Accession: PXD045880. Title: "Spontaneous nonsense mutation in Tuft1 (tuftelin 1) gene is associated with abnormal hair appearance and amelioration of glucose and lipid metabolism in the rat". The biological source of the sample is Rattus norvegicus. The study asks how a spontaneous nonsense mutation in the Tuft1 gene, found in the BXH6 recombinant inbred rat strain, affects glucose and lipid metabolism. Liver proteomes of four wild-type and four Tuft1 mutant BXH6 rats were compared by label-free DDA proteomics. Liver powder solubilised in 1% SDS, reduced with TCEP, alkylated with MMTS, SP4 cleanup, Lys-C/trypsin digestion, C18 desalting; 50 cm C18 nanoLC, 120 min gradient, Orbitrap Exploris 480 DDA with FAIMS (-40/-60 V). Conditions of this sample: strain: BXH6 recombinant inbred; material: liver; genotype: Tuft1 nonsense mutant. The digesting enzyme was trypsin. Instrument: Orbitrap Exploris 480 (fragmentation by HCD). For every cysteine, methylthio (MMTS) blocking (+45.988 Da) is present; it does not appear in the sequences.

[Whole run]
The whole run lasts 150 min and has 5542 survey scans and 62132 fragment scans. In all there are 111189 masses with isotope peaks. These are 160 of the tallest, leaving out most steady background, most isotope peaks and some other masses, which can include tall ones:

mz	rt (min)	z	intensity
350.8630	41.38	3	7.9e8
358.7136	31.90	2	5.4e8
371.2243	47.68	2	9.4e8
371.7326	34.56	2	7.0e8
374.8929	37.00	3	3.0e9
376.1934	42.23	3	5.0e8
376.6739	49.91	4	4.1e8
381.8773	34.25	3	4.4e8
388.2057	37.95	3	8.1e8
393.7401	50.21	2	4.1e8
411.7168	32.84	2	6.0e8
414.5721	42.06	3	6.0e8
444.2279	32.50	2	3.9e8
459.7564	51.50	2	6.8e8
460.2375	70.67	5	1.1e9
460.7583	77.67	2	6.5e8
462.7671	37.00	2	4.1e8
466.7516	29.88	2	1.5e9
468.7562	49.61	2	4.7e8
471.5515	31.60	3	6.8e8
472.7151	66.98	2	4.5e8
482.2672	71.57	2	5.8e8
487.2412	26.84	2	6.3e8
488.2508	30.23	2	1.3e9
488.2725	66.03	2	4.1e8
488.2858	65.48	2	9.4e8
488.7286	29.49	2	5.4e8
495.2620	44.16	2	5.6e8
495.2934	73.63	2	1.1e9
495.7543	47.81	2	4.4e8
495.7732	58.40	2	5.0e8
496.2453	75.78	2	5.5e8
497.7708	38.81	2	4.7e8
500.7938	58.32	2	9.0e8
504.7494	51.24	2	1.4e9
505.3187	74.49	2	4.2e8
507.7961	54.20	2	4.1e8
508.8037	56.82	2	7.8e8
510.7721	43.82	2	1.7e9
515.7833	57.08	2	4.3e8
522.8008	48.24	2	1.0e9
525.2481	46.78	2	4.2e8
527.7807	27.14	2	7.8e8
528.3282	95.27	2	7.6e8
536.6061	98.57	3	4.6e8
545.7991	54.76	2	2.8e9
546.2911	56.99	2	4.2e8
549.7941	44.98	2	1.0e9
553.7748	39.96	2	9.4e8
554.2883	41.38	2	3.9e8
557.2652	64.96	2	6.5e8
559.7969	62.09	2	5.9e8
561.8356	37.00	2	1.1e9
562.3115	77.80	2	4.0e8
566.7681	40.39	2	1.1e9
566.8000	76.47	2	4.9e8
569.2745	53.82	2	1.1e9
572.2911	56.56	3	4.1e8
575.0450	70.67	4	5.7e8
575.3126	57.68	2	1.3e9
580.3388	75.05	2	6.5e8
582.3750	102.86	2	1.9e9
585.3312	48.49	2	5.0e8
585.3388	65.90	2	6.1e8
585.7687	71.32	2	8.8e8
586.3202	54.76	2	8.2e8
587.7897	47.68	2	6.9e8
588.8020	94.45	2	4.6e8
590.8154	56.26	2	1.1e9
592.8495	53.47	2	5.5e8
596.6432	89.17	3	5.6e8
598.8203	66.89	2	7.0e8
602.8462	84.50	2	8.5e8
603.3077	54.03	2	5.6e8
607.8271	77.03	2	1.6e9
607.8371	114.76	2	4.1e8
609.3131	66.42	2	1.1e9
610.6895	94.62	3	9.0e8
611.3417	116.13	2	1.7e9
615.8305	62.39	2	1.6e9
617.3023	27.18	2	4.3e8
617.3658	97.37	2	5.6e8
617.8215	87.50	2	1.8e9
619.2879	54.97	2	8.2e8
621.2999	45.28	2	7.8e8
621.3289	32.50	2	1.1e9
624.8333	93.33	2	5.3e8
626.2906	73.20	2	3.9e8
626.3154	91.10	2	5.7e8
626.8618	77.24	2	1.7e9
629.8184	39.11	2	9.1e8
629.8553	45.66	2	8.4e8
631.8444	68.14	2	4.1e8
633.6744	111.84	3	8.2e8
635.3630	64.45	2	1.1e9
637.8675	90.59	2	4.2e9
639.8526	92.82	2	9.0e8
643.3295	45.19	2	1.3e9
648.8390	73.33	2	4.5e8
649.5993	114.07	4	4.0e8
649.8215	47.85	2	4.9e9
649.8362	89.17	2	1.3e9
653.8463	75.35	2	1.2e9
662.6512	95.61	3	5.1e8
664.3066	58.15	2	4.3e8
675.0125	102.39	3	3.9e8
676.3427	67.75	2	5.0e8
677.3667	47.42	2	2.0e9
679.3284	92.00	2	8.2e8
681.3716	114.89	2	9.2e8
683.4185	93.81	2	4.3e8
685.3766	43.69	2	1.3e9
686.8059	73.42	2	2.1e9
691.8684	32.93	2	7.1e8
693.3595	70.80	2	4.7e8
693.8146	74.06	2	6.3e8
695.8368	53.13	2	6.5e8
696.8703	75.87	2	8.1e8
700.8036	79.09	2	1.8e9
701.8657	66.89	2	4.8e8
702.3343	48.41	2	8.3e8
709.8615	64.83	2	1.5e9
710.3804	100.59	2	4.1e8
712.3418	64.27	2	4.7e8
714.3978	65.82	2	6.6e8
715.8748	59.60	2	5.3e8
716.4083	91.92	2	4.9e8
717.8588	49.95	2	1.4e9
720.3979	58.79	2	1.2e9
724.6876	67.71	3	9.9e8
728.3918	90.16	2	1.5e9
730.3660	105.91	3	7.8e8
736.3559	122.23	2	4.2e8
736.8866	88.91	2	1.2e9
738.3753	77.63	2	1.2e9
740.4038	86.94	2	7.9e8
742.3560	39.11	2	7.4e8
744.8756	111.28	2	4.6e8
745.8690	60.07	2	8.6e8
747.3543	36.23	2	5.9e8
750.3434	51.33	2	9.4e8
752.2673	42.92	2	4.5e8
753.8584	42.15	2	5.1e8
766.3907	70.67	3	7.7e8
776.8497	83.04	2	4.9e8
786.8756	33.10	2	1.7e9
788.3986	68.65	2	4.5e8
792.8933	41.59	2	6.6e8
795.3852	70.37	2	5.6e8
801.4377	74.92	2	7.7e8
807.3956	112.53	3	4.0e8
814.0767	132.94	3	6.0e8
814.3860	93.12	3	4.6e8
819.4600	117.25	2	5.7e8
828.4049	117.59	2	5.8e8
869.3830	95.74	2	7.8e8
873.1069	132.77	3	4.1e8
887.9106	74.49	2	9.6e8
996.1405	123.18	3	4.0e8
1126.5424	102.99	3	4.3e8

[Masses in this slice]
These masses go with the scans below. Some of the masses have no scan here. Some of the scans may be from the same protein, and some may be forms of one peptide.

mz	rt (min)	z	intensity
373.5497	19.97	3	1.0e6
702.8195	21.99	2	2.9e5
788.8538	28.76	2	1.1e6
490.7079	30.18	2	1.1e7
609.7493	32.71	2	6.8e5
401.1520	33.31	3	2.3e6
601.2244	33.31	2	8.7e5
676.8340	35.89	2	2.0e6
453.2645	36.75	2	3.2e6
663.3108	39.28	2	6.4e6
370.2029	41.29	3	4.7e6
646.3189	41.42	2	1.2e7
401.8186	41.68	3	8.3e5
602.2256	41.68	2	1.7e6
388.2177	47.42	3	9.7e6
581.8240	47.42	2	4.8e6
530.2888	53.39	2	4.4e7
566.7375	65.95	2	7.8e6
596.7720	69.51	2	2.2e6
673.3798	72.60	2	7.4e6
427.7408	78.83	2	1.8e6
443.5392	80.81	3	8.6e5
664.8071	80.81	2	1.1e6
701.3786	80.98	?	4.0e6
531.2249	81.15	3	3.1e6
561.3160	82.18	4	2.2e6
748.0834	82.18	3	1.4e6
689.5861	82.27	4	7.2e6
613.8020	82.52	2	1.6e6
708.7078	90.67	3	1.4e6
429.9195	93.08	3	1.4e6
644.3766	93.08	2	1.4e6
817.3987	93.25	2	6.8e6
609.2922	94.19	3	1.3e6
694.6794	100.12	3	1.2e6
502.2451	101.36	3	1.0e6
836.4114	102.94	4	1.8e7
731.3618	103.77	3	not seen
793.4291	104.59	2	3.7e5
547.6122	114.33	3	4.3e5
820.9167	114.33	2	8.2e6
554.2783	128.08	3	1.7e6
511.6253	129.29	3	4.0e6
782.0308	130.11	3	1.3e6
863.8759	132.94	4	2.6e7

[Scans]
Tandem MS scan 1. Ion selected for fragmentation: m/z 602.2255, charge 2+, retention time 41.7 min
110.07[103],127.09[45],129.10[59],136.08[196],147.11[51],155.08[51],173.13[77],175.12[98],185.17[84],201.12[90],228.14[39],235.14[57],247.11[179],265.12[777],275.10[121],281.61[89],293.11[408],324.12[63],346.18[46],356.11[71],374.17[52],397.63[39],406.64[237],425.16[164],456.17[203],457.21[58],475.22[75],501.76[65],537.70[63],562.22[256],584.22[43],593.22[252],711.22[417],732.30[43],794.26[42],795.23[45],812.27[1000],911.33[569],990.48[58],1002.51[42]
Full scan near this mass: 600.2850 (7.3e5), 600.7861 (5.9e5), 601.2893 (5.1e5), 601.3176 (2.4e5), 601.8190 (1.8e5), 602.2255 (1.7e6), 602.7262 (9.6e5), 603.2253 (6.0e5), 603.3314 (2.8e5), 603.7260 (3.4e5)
Call: EYVTCHTCR
Confidence in the match: 99%
Assignments: H immonium (110.07), Y immonium (136.08), int VT-CO (173.13), y1 (175.12), int VT (201.12), a2 (265.12), b2-H2O (275.10), y4²⁺ (281.61), b2 (293.11), y2 (324.12), y5²⁺ (356.11), b3-H2O (374.17), y6-H2O²⁺ (397.63), y6²⁺ (406.64), y3 (425.16), y7²⁺ (456.17), b4-H2O (475.22), y8²⁺ (537.70), y4 (562.22), precursor-H2O²⁺ (593.22), y5 (711.22), y6-H2O (794.26), y6-NH3 (795.23), y6 (812.27), y7 (911.33)

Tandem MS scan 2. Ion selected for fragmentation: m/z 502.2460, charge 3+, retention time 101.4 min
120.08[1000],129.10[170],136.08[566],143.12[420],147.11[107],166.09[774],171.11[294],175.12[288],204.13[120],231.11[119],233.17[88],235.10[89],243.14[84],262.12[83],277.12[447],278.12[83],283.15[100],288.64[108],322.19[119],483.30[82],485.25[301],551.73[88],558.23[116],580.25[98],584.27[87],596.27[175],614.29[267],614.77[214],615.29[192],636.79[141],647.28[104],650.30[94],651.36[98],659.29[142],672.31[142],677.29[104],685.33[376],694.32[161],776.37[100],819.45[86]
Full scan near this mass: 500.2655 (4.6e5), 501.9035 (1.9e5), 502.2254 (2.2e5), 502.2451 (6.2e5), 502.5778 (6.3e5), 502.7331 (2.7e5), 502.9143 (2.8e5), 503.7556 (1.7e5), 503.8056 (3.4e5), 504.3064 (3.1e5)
Call: FICIYPAYLNNK
Confidence in the match: 90%
Assignments: F immonium (120.08), y1-H2O (129.10), Y immonium (136.08), y1 (147.11), a2 (233.17), y10-NH3²⁺ (614.29), y5 (651.36), y7 (819.45)

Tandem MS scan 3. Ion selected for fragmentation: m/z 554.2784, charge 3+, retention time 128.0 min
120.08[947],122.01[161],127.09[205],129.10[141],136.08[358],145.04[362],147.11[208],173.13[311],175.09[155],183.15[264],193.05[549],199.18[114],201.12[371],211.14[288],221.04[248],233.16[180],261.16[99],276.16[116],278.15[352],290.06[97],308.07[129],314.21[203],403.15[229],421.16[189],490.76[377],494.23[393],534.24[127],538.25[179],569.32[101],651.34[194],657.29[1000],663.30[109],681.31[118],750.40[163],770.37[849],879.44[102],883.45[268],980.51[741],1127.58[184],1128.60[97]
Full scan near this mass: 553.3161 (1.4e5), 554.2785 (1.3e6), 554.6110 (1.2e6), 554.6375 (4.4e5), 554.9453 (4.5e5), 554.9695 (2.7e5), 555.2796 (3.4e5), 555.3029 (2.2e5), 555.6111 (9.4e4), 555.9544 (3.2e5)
Call: ACSIIFPLIYSEMK
Confidence in the match: 99%
Assignments: F immonium (120.08), y1-H2O (129.10), Y immonium (136.08), y1 (147.11), int SI-CO (173.13), int PL-CO (183.15), a2 (193.05), int SI (201.12), int PL (211.14), b2 (221.04), int IF-CO (233.16), int IF (261.16), y2 (278.15), b3-H2O (290.06), b3 (308.07), int SII (314.21), b4-H2O (403.15), b4 (421.16), y8²⁺ (490.76), y4 (494.23), b5 (534.24), y5 (657.29), b6-H2O (663.30), b6 (681.31), y6 (770.37), y7 (883.45), y8 (980.51), y9 (1127.58)

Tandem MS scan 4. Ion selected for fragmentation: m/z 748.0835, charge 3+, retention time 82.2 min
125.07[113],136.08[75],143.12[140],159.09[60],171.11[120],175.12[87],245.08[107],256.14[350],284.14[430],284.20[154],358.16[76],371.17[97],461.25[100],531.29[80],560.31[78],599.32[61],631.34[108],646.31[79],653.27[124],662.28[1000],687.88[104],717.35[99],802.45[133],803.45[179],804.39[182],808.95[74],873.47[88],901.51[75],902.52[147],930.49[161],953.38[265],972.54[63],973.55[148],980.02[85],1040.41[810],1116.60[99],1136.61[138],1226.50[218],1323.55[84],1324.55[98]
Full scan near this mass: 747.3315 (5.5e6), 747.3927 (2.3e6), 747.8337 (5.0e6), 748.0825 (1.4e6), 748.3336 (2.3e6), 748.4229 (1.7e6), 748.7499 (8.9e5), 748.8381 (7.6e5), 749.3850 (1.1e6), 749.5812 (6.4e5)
Call: GLLVNEEILGNQIHLHVTSR
Confidence in the match: 90%
Assignments: a2 (143.12), b2 (171.11), y1 (175.12), b3 (284.20), y5 (599.32), y11²⁺ (631.34), y12²⁺ (687.88), y14²⁺ (808.95), y15²⁺ (873.47), y16²⁺ (930.49), y17²⁺ (980.02)
Probable second peptide in the scan: GLPWSCSADEVQR, 2+, precursor 747.33. Ions: y4 (531.29), y5 (646.31), y6 (717.35), y7 (804.39), y8 (953.38), y9 (1040.41), y10 (1226.50), y11 (1323.55)

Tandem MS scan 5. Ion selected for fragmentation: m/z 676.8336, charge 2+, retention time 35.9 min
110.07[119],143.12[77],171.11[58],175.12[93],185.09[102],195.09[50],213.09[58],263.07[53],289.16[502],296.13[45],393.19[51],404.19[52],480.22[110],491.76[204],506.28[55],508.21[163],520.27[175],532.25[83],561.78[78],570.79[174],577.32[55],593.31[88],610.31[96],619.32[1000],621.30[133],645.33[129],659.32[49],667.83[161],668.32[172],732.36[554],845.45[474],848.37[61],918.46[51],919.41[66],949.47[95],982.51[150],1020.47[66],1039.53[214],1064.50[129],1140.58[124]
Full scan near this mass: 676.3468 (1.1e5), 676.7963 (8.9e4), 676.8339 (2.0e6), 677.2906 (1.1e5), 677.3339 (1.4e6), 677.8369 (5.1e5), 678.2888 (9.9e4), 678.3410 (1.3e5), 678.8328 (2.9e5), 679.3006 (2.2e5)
Call: DPTGHLSLQDNR
Confidence in the match: 99%
Assignments: H immonium (110.07), y1 (175.12), a2 (185.09), int GH (195.09), b2 (213.09), y2 (289.16), b3-H2O (296.13), int PTGH (393.19), y3 (404.19), a5 (480.22), y8²⁺ (491.76), b5 (508.21), y9²⁺ (520.27), y4 (532.25), y10-H2O²⁺ (561.78), y10²⁺ (570.79), a6 (593.31), y11-H2O²⁺ (610.31), y11²⁺ (619.32), b6 (621.30), y5 (645.33), precursor-H2O²⁺ (667.83), precursor-H2O²⁺ iso1 (668.32), y6 (732.36), y7 (845.45), b9 (949.47), y8 (982.51), y9 (1039.53), b10 (1064.50), y10 (1140.58)

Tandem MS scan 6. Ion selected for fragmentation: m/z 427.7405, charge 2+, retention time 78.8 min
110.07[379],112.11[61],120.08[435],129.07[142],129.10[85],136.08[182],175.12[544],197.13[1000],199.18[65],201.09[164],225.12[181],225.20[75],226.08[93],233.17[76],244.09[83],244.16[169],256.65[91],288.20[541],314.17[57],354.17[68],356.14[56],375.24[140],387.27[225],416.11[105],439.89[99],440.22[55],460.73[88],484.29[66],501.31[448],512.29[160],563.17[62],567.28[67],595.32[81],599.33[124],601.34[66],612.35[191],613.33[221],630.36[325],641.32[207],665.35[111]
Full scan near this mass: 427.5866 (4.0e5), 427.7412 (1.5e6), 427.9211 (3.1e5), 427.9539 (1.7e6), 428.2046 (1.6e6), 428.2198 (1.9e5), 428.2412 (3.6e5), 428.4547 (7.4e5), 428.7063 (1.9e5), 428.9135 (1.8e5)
Call: (-17.03)-QIENVLR
Confidence in the match: 99%
Assignments: y1 (175.12), a2 (197.13), b2 (225.12), int EN-H2O (226.08), int EN (244.09), y2 (288.20), b3 (354.17), y3 (387.27), y4-NH3 (484.29), y4 (501.31), y5-H2O (612.35), y5-NH3 (613.33), y5 (630.36)

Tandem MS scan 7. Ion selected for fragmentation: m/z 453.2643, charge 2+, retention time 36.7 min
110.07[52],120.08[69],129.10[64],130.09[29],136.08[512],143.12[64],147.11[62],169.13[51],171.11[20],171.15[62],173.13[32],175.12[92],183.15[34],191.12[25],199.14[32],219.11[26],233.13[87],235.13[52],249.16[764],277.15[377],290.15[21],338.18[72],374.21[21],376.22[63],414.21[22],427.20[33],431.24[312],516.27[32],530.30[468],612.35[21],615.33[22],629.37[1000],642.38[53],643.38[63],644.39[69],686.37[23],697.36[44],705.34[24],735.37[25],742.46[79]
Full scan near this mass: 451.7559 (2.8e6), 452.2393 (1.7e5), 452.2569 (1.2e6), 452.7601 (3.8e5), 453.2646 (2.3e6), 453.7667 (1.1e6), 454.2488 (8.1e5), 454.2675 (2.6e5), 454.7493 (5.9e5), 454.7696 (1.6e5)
Call: YIVVGAQR
Confidence in the match: 99%
Assignments: Y immonium (136.08), int VV-CO (171.15), y1 (175.12), int VV (199.14), a2 (249.16), b2 (277.15), y3 (374.21), b3 (376.22), y4 (431.24), y5 (530.30), y6-NH3 (612.35), y6 (629.37), y7 (742.46)

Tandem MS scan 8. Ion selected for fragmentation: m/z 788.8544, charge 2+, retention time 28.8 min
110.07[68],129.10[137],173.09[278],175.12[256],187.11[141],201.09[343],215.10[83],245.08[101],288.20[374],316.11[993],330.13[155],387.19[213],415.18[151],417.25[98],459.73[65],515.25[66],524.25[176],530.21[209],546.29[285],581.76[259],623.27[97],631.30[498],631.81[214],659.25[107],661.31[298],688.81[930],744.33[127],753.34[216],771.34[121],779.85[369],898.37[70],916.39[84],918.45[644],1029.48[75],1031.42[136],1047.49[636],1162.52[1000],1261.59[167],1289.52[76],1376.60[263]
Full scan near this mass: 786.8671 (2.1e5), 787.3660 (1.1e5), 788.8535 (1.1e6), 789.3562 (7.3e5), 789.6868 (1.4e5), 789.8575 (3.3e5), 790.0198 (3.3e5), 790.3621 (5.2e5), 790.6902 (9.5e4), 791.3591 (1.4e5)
Call: AEDVDEKEDEELR
Confidence in the match: 99%
Assignments: a2 (173.09), y1 (175.12), int DV-CO (187.11), b2 (201.09), int DV (215.10), int ED (245.08), y2 (288.20), b3 (316.11), int DVD (330.13), a4 (387.19), b4 (415.18), y3 (417.25), y7²⁺ (459.73), y8-H2O²⁺ (515.25), y8²⁺ (524.25), b5 (530.21), y4 (546.29), y9²⁺ (581.76), y10²⁺ (631.30), b6 (659.25), y5 (661.31), y11²⁺ (688.81), y12-H2O²⁺ (744.33), y12²⁺ (753.34), precursor-H2O²⁺ (779.85), b8-H2O (898.37), b8 (916.39), y7 (918.45), y8-H2O (1029.48), b9 (1031.42), y8 (1047.49), y9 (1162.52), y10 (1261.59)

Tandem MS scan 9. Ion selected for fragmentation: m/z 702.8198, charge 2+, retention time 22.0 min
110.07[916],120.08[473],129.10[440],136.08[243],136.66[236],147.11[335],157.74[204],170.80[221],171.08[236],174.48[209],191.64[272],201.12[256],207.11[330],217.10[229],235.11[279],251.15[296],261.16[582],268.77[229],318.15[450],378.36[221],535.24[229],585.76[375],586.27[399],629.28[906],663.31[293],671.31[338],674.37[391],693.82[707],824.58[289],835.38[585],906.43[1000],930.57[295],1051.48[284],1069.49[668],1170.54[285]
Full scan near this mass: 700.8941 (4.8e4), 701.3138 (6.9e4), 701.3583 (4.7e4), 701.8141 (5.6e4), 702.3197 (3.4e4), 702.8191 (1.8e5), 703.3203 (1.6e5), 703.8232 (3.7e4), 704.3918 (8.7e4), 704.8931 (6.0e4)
Call: FSTYASDKDENK
Confidence in the match: 99%
Assignments: F immonium (120.08), y1-H2O (129.10), Y immonium (136.08), y1 (147.11), a2 (207.11), b2-H2O (217.10), b2 (235.11), y2 (261.16), b3-H2O (318.15), y9²⁺ (535.24), y10²⁺ (585.76), y11²⁺ (629.28), precursor-H2O²⁺ (693.82), y7 (835.38), y8 (906.43), y9-H2O (1051.48), y9 (1069.49), y10 (1170.54)

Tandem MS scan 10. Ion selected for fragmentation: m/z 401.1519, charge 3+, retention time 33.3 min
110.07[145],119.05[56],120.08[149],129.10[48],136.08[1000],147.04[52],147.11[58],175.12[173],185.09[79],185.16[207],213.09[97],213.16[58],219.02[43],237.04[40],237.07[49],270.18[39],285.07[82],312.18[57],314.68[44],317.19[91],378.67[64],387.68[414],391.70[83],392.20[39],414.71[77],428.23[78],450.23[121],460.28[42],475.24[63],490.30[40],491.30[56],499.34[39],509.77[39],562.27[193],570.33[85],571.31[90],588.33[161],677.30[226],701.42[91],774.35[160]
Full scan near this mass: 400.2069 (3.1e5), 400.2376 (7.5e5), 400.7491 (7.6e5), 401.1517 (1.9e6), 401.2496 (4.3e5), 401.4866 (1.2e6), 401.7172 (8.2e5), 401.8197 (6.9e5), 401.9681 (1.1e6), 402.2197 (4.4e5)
Call: YCDPDSYHR
Confidence in the match: 99%
Assignments: H immonium (110.07), Y immonium (136.08), y1 (175.12), int DP-CO (185.09), int DP (213.09), a2 (285.07), y2 (312.18), y6-H2O²⁺ (378.67), y6²⁺ (387.68), y3 (475.24), y4 (562.27), y5 (677.30), y6 (774.35)

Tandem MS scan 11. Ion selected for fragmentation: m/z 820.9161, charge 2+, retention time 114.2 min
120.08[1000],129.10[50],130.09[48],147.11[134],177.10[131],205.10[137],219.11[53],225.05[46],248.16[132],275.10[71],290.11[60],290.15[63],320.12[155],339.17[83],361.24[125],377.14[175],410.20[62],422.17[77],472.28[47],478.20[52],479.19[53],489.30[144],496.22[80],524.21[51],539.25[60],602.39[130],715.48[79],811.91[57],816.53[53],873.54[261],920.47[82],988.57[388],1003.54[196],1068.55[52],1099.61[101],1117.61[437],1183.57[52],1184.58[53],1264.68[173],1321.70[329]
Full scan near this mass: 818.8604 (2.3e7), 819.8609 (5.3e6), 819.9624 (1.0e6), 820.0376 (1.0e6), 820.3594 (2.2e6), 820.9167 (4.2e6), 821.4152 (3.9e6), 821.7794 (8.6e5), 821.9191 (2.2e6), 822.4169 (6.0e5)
Call: DGFGFEDGTLLQLTK
Confidence in the match: 99%
Assignments: F immonium (120.08), y1-H2O (129.10), y1-NH3 (130.09), y1 (147.11), int GF-CO (177.10), int GF (205.10), y2 (248.16), b3 (320.12), y3 (361.24), b4 (377.14), y4-NH3 (472.28), y4 (489.30), a5 (496.22), b5 (524.21), y5 (602.39), y6 (715.48), precursor-H2O²⁺ (811.91), y7 (816.53), y8 (873.54), y9 (988.57), y10-H2O (1099.61), y10 (1117.61), y11 (1264.68), y12 (1321.70)

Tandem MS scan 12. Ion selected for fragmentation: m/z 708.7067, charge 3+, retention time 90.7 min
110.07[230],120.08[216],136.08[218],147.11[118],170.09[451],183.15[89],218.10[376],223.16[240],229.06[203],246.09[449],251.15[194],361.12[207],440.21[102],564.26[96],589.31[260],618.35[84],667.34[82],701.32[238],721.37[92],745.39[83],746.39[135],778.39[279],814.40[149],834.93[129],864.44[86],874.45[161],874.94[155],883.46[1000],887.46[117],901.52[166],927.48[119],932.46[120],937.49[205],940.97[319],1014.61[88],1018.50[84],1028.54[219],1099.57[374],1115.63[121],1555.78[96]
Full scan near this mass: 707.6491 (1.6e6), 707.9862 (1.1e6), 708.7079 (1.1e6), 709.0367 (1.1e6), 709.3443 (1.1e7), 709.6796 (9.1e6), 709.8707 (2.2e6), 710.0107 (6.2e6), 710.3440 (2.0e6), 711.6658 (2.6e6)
Call: HIFWGSGSHTLSALVENLR
Confidence in the match: 60%
Assignments: H immonium (110.07), F immonium (120.08), a2 (223.16), b2 (251.15), y11-NH3²⁺ (618.35), y8 (901.52), y17²⁺ (937.49), y9 (1014.61), y10 (1115.63)

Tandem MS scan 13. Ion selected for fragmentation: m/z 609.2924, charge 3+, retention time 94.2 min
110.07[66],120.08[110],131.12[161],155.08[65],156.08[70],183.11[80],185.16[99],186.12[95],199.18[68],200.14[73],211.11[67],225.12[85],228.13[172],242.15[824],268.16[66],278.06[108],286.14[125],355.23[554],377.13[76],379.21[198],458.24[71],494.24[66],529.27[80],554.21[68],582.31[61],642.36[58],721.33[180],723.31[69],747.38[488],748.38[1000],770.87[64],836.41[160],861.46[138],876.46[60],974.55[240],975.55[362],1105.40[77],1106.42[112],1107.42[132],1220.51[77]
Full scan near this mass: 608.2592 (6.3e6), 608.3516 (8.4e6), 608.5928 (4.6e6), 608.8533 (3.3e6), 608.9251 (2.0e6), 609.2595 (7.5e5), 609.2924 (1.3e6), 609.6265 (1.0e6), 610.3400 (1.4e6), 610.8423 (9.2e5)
Call: GDLVCEVDLGHLAPEGR
Confidence in the match: 90%
Assignments: H immonium (110.07), b3 (286.14), y4 (458.24), y5 (529.27), y11²⁺ (582.31), y6 (642.36), y13²⁺ (721.33), y14²⁺ (770.87)

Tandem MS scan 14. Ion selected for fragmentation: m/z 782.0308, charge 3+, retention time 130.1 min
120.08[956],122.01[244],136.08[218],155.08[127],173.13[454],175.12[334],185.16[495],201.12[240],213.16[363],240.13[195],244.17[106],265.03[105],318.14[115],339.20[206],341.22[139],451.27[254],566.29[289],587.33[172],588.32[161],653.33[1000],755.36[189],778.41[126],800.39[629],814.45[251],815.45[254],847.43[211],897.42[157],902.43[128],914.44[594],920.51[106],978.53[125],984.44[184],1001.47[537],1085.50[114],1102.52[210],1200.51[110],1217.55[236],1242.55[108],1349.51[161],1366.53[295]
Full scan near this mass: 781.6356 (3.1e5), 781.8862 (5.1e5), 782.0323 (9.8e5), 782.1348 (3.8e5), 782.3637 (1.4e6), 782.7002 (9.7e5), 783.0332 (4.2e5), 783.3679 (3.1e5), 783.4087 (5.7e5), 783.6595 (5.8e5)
Call: VLGPYTFSICDTSNFSDYIR
Confidence in the match: 99%
Assignments: F immonium (120.08), Y immonium (136.08), int GP (155.08), int SI-CO (173.13), y1 (175.12), a2 (185.16), int SI (201.12), b2 (213.16), int CD (265.03), int GPY (318.14), y3 (451.27), y4 (566.29), y5 (653.33), b7 (778.41), y6 (800.39), b8-H2O (847.43), y7-NH3 (897.42), y7 (914.44), b9 (978.53), y8-NH3 (984.44), y8 (1001.47), y9-NH3 (1085.50), y9 (1102.52), y10-NH3 (1200.51), y10 (1217.55), b11 (1242.55), y11-NH3 (1349.51), y11 (1366.53)

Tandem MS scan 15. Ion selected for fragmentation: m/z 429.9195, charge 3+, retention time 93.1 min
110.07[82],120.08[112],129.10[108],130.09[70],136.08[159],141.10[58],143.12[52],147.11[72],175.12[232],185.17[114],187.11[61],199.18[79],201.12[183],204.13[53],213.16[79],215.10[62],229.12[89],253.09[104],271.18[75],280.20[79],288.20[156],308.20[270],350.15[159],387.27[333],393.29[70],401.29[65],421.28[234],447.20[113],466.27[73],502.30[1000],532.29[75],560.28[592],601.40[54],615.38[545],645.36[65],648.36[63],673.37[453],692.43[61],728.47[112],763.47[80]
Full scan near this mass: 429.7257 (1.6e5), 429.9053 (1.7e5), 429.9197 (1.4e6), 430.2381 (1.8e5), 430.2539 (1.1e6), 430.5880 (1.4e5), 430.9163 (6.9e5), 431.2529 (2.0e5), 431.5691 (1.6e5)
Call: DHPPLLLDVLR
Confidence in the match: 99%
Assignments: H immonium (110.07), y1 (175.12), int VL-CO (185.17), int DV-CO (187.11), int LD-CO (201.12), int VL (213.16), int DV (215.10), int LD (229.12), b2 (253.09), y2-NH3 (271.18), y2 (288.20), y5²⁺ (308.20), b3 (350.15), y3 (387.27), y7²⁺ (421.28), b4 (447.20), y4 (502.30), a5 (532.29), b5 (560.28), y5 (615.38), b6 (673.37), y6 (728.47)

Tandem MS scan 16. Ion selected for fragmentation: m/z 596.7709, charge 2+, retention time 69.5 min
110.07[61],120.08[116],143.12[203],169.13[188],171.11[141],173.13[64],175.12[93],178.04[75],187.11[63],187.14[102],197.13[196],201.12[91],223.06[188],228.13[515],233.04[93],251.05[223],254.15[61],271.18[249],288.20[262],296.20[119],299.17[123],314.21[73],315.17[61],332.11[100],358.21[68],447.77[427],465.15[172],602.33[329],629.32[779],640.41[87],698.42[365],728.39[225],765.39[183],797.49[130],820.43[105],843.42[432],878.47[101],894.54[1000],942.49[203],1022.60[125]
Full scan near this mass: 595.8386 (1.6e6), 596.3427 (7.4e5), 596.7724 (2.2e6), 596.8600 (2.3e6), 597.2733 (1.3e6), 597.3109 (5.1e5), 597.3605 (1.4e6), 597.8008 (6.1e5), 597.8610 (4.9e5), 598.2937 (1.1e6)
Call: CTVDVPEDLR
Confidence in the match: 99%
Assignments: y1 (175.12), a2 (223.06), b2-H2O (233.04), b2 (251.05), y2-NH3 (271.18), y2 (288.20), y5²⁺ (315.17), b3-H2O (332.11), b4 (465.15), y5 (629.32), y6 (728.39), y7 (843.42), y8 (942.49)
Probable second peptide in the scan: GLGAPVGALVGGPK, 2+, precursor 596.86. Ions: b2 (171.11), b3 (228.13), b4 (299.17), y4 (358.21), y8 (698.42), y9 (797.49), y10 (894.54), y12 (1022.60)

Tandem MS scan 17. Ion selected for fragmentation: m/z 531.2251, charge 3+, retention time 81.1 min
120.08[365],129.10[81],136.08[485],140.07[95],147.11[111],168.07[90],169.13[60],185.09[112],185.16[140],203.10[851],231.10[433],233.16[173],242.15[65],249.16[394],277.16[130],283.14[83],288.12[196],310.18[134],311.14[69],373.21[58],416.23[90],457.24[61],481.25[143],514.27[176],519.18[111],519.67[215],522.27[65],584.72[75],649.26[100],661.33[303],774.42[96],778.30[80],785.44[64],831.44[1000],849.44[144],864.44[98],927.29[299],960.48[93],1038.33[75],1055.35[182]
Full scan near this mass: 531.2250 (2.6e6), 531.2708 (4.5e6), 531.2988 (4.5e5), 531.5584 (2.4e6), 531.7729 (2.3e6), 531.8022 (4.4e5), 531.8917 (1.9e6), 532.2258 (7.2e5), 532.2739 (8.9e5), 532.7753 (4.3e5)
Call: LYFLQCETCHSR
Confidence in the match: 99%
Assignments: F immonium (120.08), Y immonium (136.08), a2 (249.16), b2 (277.16), y8-H2O²⁺ (519.18), y8-NH3²⁺ (519.67), y9²⁺ (584.72), y5 (649.26), y6 (778.30), y7 (927.29), y8-NH3 (1038.33), y8 (1055.35)
Probable second peptide in the scan: TEGLFGFYK, 2+, precursor 531.27. Ions: y1 (147.11), b2 (231.10), b3 (288.12), y2 (310.18), y4 (514.27), y5 (661.33), y6 (774.42), y7 (831.44), y8 (960.48)

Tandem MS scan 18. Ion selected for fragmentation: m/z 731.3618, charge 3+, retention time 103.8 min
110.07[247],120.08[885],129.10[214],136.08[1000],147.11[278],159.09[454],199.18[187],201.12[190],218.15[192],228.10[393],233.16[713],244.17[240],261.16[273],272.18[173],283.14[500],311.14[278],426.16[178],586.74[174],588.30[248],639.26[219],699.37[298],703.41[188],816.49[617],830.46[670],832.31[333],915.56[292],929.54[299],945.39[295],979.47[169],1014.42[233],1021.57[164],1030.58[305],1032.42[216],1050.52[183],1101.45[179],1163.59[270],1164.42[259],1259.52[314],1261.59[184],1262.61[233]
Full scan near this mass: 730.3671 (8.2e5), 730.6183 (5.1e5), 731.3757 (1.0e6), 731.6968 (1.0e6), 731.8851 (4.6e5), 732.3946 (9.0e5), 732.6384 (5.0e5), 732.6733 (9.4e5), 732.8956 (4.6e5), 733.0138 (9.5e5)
Call: GREENISCDNLVLEINSLK
Confidence in the match: 90%
Assignments: y1-H2O (129.10), y1 (147.11), b4-NH3²⁺ (228.10), b11²⁺ (639.26), y6 (703.41), y7 (816.49), y8 (915.56), b10 (1164.42), b11-H2O (1259.52)

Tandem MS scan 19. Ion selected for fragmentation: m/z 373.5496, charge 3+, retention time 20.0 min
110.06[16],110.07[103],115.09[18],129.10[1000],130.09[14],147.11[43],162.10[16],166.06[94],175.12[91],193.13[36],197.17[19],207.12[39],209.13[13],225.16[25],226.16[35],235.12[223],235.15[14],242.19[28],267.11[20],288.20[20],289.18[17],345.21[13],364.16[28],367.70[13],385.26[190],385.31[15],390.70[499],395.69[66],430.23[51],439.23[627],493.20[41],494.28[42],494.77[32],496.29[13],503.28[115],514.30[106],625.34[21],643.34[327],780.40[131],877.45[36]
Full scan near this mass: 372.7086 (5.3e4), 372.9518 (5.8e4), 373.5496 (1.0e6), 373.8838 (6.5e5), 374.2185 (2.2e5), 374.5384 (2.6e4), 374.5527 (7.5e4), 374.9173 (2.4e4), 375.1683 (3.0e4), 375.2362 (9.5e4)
Call: LKPHEEPLR
Confidence in the match: 99%
Assignments: H immonium (110.07), y1 (175.12), y3²⁺ (193.13), int PH-CO (207.12), b2-NH3 (225.16), int KP (226.16), int PH (235.12), b2 (242.19), int HE (267.11), y2 (288.20), int PHE (364.16), b6²⁺ (367.70), y3 (385.26), y6²⁺ (390.70), y7-H2O²⁺ (430.23), y7²⁺ (439.23), int PHEE (493.20), y8-H2O²⁺ (494.28), y8-NH3²⁺ (494.77), y4-H2O (496.29), y8²⁺ (503.28), y4 (514.30), y5-H2O (625.34), y5 (643.34), y6 (780.40), y7 (877.45)

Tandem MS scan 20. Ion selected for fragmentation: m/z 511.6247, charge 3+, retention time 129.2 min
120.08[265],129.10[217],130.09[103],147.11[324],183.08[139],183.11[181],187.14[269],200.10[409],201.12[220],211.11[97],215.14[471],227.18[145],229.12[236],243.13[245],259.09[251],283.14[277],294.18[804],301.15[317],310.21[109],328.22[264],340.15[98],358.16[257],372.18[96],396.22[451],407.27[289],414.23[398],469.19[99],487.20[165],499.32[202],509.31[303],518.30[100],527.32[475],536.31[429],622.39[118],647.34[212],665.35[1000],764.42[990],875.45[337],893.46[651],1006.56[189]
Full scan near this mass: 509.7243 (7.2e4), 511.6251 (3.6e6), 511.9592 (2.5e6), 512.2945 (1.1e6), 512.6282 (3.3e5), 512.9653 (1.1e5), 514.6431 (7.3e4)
Call: AQTLLLEVEEIFK
Confidence in the match: 99%
Assignments: F immonium (120.08), y1-H2O (129.10), y1-NH3 (130.09), y1 (147.11), b2-NH3 (183.08), int TL-CO (187.14), b2 (200.10), int EV-CO (201.12), int EV-H2O (211.11), int TL (215.14), int LL (227.18), int EV (229.12), int LE (243.13), int EE (259.09), b3-H2O (283.14), y2 (294.18), b3 (301.15), int TLL-H2O (310.21), int TLL (328.22), int EVE-H2O (340.15), int EVE (358.16), int EEI (372.18), b4-H2O (396.22), y3 (407.27), b4 (414.23), int EVEE (487.20), a5 (499.32), b5-H2O (509.31), y4-H2O (518.30), b5 (527.32), y4 (536.31), b6-H2O (622.39), y5-H2O (647.34), y5 (665.35), y6 (764.42), y7-H2O (875.45), y7 (893.46), y8 (1006.56)

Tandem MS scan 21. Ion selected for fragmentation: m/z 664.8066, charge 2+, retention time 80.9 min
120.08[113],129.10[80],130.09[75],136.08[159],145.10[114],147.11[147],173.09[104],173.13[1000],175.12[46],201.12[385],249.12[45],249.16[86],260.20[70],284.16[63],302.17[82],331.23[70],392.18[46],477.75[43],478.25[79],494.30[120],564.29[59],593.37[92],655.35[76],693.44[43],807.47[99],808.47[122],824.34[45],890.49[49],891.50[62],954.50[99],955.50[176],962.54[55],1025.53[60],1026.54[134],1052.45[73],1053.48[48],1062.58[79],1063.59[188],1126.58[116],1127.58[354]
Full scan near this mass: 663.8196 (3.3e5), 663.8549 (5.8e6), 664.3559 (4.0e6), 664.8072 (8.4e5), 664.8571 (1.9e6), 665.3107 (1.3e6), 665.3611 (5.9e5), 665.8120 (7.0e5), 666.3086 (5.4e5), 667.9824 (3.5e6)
Call: YLDLHDCYLK
Confidence in the match: 90%
Assignments: y1-H2O (129.10), y1-NH3 (130.09), Y immonium (136.08), y1 (147.11), a2 (249.16), y2 (260.20), b3 (392.18), y6 (824.34), y8 (1052.45)
Probable second peptide in the scan: TVTAM(+15.99)DVVYALK, 2+, precursor 663.86. Ions: b2 (201.12), b3 (302.17), y3 (331.23), y4 (494.30), y5 (593.37), y8 (954.50), y9 (1025.53), y10 (1126.58)

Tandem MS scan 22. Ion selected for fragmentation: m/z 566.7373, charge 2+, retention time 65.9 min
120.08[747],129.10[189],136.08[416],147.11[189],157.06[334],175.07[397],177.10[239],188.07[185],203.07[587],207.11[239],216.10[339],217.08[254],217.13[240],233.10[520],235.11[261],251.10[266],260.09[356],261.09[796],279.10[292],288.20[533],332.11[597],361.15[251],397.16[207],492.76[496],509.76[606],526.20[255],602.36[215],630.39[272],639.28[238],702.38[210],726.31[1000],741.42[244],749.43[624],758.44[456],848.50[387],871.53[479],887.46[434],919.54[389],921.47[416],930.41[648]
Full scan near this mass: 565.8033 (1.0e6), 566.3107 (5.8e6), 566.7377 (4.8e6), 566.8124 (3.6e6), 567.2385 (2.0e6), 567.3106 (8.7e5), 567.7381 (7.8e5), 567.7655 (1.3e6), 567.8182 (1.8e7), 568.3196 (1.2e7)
Call: SDGFSIETCK
Confidence in the match: 99%
Assignments: F immonium (120.08), y1-H2O (129.10), y1 (147.11), a2 (175.07), b2 (203.07), b3 (260.09), y3 (397.16), y4 (526.20), y5 (639.28), y6 (726.31), y8 (930.41)

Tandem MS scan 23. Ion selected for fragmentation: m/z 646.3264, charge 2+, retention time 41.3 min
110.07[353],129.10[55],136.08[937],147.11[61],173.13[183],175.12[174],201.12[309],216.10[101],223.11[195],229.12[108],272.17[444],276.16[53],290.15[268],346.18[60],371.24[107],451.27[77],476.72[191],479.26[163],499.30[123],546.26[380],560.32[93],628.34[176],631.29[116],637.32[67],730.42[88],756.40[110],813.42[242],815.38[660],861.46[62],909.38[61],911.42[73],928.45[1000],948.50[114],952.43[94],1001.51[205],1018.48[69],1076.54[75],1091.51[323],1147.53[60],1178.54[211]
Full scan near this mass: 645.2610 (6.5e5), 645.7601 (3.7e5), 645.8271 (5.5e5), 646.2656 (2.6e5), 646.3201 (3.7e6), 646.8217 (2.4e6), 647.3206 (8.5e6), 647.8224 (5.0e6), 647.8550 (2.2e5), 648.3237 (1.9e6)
Call: SQQSMAVGSLGAR
Confidence in the match: 90%
Could also be: LSYNGQEQVPR selected as M+1, probability 5%
Assignments (first sequence): y1 (175.12), b2 (216.10), y6 (560.32), precursor-H2O²⁺ (637.32), y8 (730.42), y9 (861.46), y10 (948.50), y11 (1076.54)
Probable second peptide in the scan: DLLHPSPEEEK, 2+, precursor 647.32. Ions: y1 (147.11), b2 (229.12), y2 (276.16), b4 (479.26), y5 (631.29), y7 (815.38), b9 (1018.48)

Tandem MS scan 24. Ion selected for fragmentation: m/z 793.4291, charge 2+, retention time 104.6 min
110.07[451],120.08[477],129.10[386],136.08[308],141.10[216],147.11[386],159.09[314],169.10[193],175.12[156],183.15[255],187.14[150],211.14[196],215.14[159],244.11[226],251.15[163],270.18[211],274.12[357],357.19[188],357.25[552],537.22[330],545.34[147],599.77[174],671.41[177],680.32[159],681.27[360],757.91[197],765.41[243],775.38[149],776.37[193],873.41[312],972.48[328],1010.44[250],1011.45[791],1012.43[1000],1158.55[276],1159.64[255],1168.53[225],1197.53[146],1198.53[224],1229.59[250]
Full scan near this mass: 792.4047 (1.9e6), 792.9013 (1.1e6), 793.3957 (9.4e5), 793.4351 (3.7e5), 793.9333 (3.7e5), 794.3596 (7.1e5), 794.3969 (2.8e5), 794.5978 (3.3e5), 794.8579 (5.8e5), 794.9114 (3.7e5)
Call: APEEFDLLSQVPLK
Confidence in the match: 90%
Assignments: F immonium (120.08), y1-H2O (129.10), a2 (141.10), y1 (147.11), b2 (169.10), y3 (357.25), y6 (671.41), y13²⁺ (757.91), b11 (1229.59)

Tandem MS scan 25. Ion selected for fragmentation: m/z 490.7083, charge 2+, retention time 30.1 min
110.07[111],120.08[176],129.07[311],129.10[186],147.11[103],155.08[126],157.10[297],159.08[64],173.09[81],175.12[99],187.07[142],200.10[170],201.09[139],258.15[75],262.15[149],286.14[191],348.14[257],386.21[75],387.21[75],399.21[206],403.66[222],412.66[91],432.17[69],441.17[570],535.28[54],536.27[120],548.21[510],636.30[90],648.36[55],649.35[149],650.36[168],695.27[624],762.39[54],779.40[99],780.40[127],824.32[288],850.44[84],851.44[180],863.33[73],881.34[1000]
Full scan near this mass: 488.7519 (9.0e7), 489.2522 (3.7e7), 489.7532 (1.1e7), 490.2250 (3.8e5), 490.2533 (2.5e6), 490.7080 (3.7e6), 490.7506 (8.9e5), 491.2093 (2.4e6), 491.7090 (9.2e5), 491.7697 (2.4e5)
Call: VGEFCHSR
Confidence in the match: 99%
Assignments: H immonium (110.07), F immonium (120.08), a2 (129.10), b2 (157.10), int GE-CO (159.08), y1 (175.12), int GE (187.07), a3 (258.15), y2 (262.15), b3 (286.14), y5²⁺ (348.14), y3 (399.21), b7²⁺ (403.66), y6²⁺ (412.66), y7-H2O²⁺ (432.17), y7²⁺ (441.17), y4 (548.21), y5 (695.27), y6 (824.32), y7-H2O (863.33), y7 (881.34)

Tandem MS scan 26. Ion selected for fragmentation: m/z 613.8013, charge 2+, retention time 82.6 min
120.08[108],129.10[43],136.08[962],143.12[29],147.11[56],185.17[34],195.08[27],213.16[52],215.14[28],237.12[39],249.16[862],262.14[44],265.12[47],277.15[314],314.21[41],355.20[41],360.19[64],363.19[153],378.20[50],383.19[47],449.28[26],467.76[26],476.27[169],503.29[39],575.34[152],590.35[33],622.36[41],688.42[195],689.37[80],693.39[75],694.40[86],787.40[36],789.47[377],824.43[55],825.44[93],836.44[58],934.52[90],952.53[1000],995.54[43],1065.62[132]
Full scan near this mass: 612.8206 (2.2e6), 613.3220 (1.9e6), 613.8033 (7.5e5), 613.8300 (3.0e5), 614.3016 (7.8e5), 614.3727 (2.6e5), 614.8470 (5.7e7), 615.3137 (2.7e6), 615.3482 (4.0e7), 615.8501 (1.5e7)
Call: FDQFWTINR
Confidence in the match: 90%
Assignments: F immonium (120.08), y4 (503.29), y5 (689.37), y6 (836.44)

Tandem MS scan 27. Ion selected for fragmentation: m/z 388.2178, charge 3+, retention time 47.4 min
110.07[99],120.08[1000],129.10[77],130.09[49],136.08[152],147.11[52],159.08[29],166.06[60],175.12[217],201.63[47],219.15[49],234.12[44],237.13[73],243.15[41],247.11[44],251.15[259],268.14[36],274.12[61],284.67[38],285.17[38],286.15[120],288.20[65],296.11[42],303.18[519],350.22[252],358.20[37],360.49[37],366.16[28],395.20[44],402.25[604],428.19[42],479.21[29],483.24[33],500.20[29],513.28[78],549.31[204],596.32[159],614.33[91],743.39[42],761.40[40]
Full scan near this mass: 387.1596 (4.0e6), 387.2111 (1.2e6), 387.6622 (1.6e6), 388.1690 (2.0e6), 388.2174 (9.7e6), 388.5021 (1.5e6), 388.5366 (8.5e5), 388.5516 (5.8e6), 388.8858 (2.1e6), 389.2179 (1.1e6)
Call: IHVYTFVQR
Confidence in the match: 99%
Assignments: H immonium (110.07), F immonium (120.08), Y immonium (136.08), y1 (175.12), y3²⁺ (201.63), int HV (237.13), b2 (251.15), y2-H2O (285.17), y2-NH3 (286.15), y2 (303.18), b3 (350.22), y3 (402.25), b4 (513.28), y4 (549.31), b5-H2O (596.32), b5 (614.33), b6-H2O (743.39), b6 (761.40)

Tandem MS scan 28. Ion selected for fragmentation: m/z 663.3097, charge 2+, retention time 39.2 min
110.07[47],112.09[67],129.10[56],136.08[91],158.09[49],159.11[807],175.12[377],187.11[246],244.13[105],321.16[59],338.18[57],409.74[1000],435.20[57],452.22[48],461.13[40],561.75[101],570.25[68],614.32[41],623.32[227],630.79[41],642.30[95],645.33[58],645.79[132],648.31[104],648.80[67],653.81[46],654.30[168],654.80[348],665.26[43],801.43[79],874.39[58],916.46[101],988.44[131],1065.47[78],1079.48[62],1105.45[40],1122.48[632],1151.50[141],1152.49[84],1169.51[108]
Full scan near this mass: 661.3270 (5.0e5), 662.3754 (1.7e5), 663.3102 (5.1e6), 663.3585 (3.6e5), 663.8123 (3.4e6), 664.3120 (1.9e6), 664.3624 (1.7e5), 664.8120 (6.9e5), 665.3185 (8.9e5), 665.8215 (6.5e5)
Call: SVGCDRPINYR
Confidence in the match: 99%
Assignments: R-NH3 immonium (112.09), Y immonium (136.08), y1-NH3 (158.09), a2 (159.11), y1 (175.12), b2 (187.11), b3 (244.13), y2-NH3 (321.16), y2 (338.18), y6²⁺ (409.74), y3-NH3 (435.20), y3 (452.22), y9-NH3²⁺ (561.75), y9²⁺ (570.25), y5-NH3 (645.33), precursor-H2O²⁺ (654.30), precursor-NH3²⁺ (654.80), y6-NH3 (801.43), b8 (874.39), y7-NH3 (916.46), b9 (988.44), y9-NH3 (1122.48), b10 (1151.50)

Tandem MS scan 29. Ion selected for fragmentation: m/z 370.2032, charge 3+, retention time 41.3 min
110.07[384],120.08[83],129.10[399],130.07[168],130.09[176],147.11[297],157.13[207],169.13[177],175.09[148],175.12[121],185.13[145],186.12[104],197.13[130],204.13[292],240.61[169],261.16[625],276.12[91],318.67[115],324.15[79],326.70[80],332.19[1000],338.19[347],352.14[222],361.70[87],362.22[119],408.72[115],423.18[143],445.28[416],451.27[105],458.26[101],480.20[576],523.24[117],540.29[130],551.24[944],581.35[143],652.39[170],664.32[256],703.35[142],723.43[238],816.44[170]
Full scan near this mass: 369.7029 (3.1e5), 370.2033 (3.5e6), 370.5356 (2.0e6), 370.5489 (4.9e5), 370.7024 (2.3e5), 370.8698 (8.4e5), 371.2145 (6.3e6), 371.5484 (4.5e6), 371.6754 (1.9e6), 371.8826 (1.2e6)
Call: unknown

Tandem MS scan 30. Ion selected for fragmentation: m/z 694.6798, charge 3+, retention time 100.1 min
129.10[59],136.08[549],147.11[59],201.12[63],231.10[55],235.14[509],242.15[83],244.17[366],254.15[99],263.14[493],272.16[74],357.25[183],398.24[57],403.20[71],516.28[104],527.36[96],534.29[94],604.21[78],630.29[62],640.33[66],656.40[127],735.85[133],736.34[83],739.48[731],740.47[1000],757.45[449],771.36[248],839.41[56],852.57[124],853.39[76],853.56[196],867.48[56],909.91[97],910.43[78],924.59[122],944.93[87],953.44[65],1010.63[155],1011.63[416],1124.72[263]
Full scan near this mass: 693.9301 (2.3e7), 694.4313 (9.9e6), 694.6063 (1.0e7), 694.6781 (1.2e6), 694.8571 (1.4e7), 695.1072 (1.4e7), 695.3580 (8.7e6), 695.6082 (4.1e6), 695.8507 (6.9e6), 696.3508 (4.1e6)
Call: SHGNTLLSAAAAALCAGEPGPK
Confidence in the match: 60%
Could also be: EPETERVERPPADDWKK, probability 5%
Assignments (first sequence): y1-H2O (129.10), y1 (147.11), y2 (244.17), y4 (398.24)

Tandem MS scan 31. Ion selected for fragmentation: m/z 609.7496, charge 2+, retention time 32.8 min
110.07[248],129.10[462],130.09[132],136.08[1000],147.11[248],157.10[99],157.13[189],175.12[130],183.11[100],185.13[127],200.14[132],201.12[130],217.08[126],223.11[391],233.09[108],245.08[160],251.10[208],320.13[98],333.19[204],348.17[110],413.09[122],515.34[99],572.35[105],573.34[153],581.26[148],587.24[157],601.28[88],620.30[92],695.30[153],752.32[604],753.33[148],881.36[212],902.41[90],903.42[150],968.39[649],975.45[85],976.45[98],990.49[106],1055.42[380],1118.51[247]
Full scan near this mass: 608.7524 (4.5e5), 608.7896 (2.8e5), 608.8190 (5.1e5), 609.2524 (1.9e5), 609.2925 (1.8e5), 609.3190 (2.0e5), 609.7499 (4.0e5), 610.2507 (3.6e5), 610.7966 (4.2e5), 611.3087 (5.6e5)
Call: YSSEGNCVTGR
Confidence in the match: 99%
Assignments: Y immonium (136.08), y1 (175.12), int VT-H2O (183.11), int VT (201.12), int SE (217.08), a2 (223.11), b2-H2O (233.09), b2 (251.10), b3-H2O (320.13), y3 (333.19), y5 (581.26), y6 (695.30), y7 (752.32), y8 (881.36), y9 (968.39), y10 (1055.42)

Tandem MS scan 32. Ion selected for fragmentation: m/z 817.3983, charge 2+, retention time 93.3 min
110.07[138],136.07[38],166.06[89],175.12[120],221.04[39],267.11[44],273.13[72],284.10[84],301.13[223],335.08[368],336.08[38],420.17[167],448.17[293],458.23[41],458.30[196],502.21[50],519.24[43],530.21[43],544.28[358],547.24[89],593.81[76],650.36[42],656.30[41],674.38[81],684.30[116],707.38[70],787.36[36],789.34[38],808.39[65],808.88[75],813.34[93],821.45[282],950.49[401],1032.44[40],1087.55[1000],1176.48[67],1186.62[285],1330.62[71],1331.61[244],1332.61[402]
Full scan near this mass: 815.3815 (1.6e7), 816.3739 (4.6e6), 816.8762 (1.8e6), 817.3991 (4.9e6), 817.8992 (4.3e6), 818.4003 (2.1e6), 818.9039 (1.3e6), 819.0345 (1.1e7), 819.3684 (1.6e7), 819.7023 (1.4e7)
Call: ACNLVHEFTDAVIR
Confidence in the match: 99%
Assignments: H immonium (110.07), b2 (221.04), int HE (267.11), b3 (335.08), a4 (420.17), b4 (448.17), y4 (458.30), a5 (519.24), b5-NH3 (530.21), y9²⁺ (544.28), b5 (547.24), y10²⁺ (593.81), y11²⁺ (650.36), a6 (656.30), y6 (674.38), b6 (684.30), y12²⁺ (707.38), precursor-H2O²⁺ (808.39), precursor-NH3²⁺ (808.88), b7 (813.34), y7 (821.45), y8 (950.49), y9 (1087.55), b10 (1176.48), y10 (1186.62)

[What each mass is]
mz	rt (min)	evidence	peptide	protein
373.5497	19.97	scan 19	LKPHEEPLR	Ptpn9
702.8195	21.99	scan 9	FSTYASDKDENK	Zc3h15l1
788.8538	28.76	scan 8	AEDVDEKEDEELR	Eif2b5
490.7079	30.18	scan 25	VGEFCHSR	Uba1
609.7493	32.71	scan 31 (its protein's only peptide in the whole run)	YSSEGNCVTGR	UPAR/Ly6 domain-containing protein (A0ABK0LEM8) (rests on one peptide)
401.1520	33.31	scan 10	YCDPDSYHR	U2af2
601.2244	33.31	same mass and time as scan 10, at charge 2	YCDPDSYHR	U2af2
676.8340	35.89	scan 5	DPTGHLSLQDNR	Man2c1
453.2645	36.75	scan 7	YIVVGAQR	Tfrc
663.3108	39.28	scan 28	SVGCDRPINYR	Ptgr3
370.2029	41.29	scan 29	unknown	-
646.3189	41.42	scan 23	SQQSMAVGSLGAR	Ptpn9
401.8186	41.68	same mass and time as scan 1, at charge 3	EYVTCHTCR	Eif2s2
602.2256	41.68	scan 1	EYVTCHTCR	Eif2s2
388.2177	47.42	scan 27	IHVYTFVQR	Entpd5
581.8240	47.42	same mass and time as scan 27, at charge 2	IHVYTFVQR	Entpd5
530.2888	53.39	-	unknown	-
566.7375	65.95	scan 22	SDGFSIETCK	Capn2
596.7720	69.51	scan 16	CTVDVPEDLR	Fxr1
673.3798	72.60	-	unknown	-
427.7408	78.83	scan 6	(-17.03)-QIENVLR	Eif2s2
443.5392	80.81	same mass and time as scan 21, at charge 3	YLDLHDCYLK	Sf3a3
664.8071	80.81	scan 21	YLDLHDCYLK	Sf3a3
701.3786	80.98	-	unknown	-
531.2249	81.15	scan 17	LYFLQCETCHSR	Eif2s2
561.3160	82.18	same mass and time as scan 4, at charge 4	GLLVNEEILGNQIHLHVTSR	Eif2b5
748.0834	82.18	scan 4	GLLVNEEILGNQIHLHVTSR	Eif2b5
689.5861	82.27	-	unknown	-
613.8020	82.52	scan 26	FDQFWTINR	Atg5
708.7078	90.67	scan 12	HIFWGSGSHTLSALVENLR (uncertain)	Tfrc, if the peptide is right
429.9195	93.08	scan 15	DHPPLLLDVLR	Pex11b
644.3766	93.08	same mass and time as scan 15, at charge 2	DHPPLLLDVLR	Pex11b
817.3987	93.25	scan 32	ACNLVHEFTDAVIR	Cyp4f1
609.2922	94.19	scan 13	GDLVCEVDLGHLAPEGR	Ptgr3
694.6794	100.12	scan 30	SHGNTLLSAAAAALCAGEPGPK (uncertain)	Man2c1, if the peptide is right
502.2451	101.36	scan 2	FICIYPAYLNNK	Srp19
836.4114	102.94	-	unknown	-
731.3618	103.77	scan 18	GREENISCDNLVLEINSLK	Eif2b5
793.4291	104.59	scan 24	APEEFDLLSQVPLK	Tmlhe
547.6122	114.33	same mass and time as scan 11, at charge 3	DGFGFEDGTLLQLTK	Entpd5
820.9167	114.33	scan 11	DGFGFEDGTLLQLTK	Entpd5
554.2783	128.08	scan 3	ACSIIFPLIYSEMK	Sqle
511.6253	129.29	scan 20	AQTLLLEVEEIFK	Entpd5
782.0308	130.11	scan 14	VLGPYTFSICDTSNFSDYIR	Uba1
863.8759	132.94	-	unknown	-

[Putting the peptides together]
- Scans 1, 6 and 17: 3 peptides of Eukaryotic translation initiation factor 2 subunit 2 (Eif2s2, A6KI11). These scans cover residues 266-272, 277-285 and 297-308 of its 333 residues.
- Scans 4, 8 and 18: 3 peptides of Translation initiation factor eIF2B subunit epsilon (Eif2b5, Q64350). These scans cover residues 270-289, 494-506 and 559-577 of its 716 residues.
- Scans 11, 20 and 27: 3 peptides of Ectonucleoside triphosphate diphosphohydrolase 5 (Entpd5, Q6P6S9). These scans cover residues 61-69, 140-152 and 388-402 of its 427 residues.
- Scans 13 and 28: 2 peptides of 15-oxoprostaglandin 13-reductase (Ptgr3, D4A264). These scans cover residues 215-225 and 326-342 of its 377 residues.
- Scans 14 and 25: 2 peptides of Ubiquitin-like modifier-activating enzyme 1 (Uba1, Q5U300). These scans cover residues 175-182 and 269-288 of its 1058 residues.
- Scans 19 and 23: 2 peptides of Tyrosine-protein phosphatase non-receptor type 9 (Ptpn9, Q641Z2). These scans cover residues 80-88 and 489-501 of its 593 residues.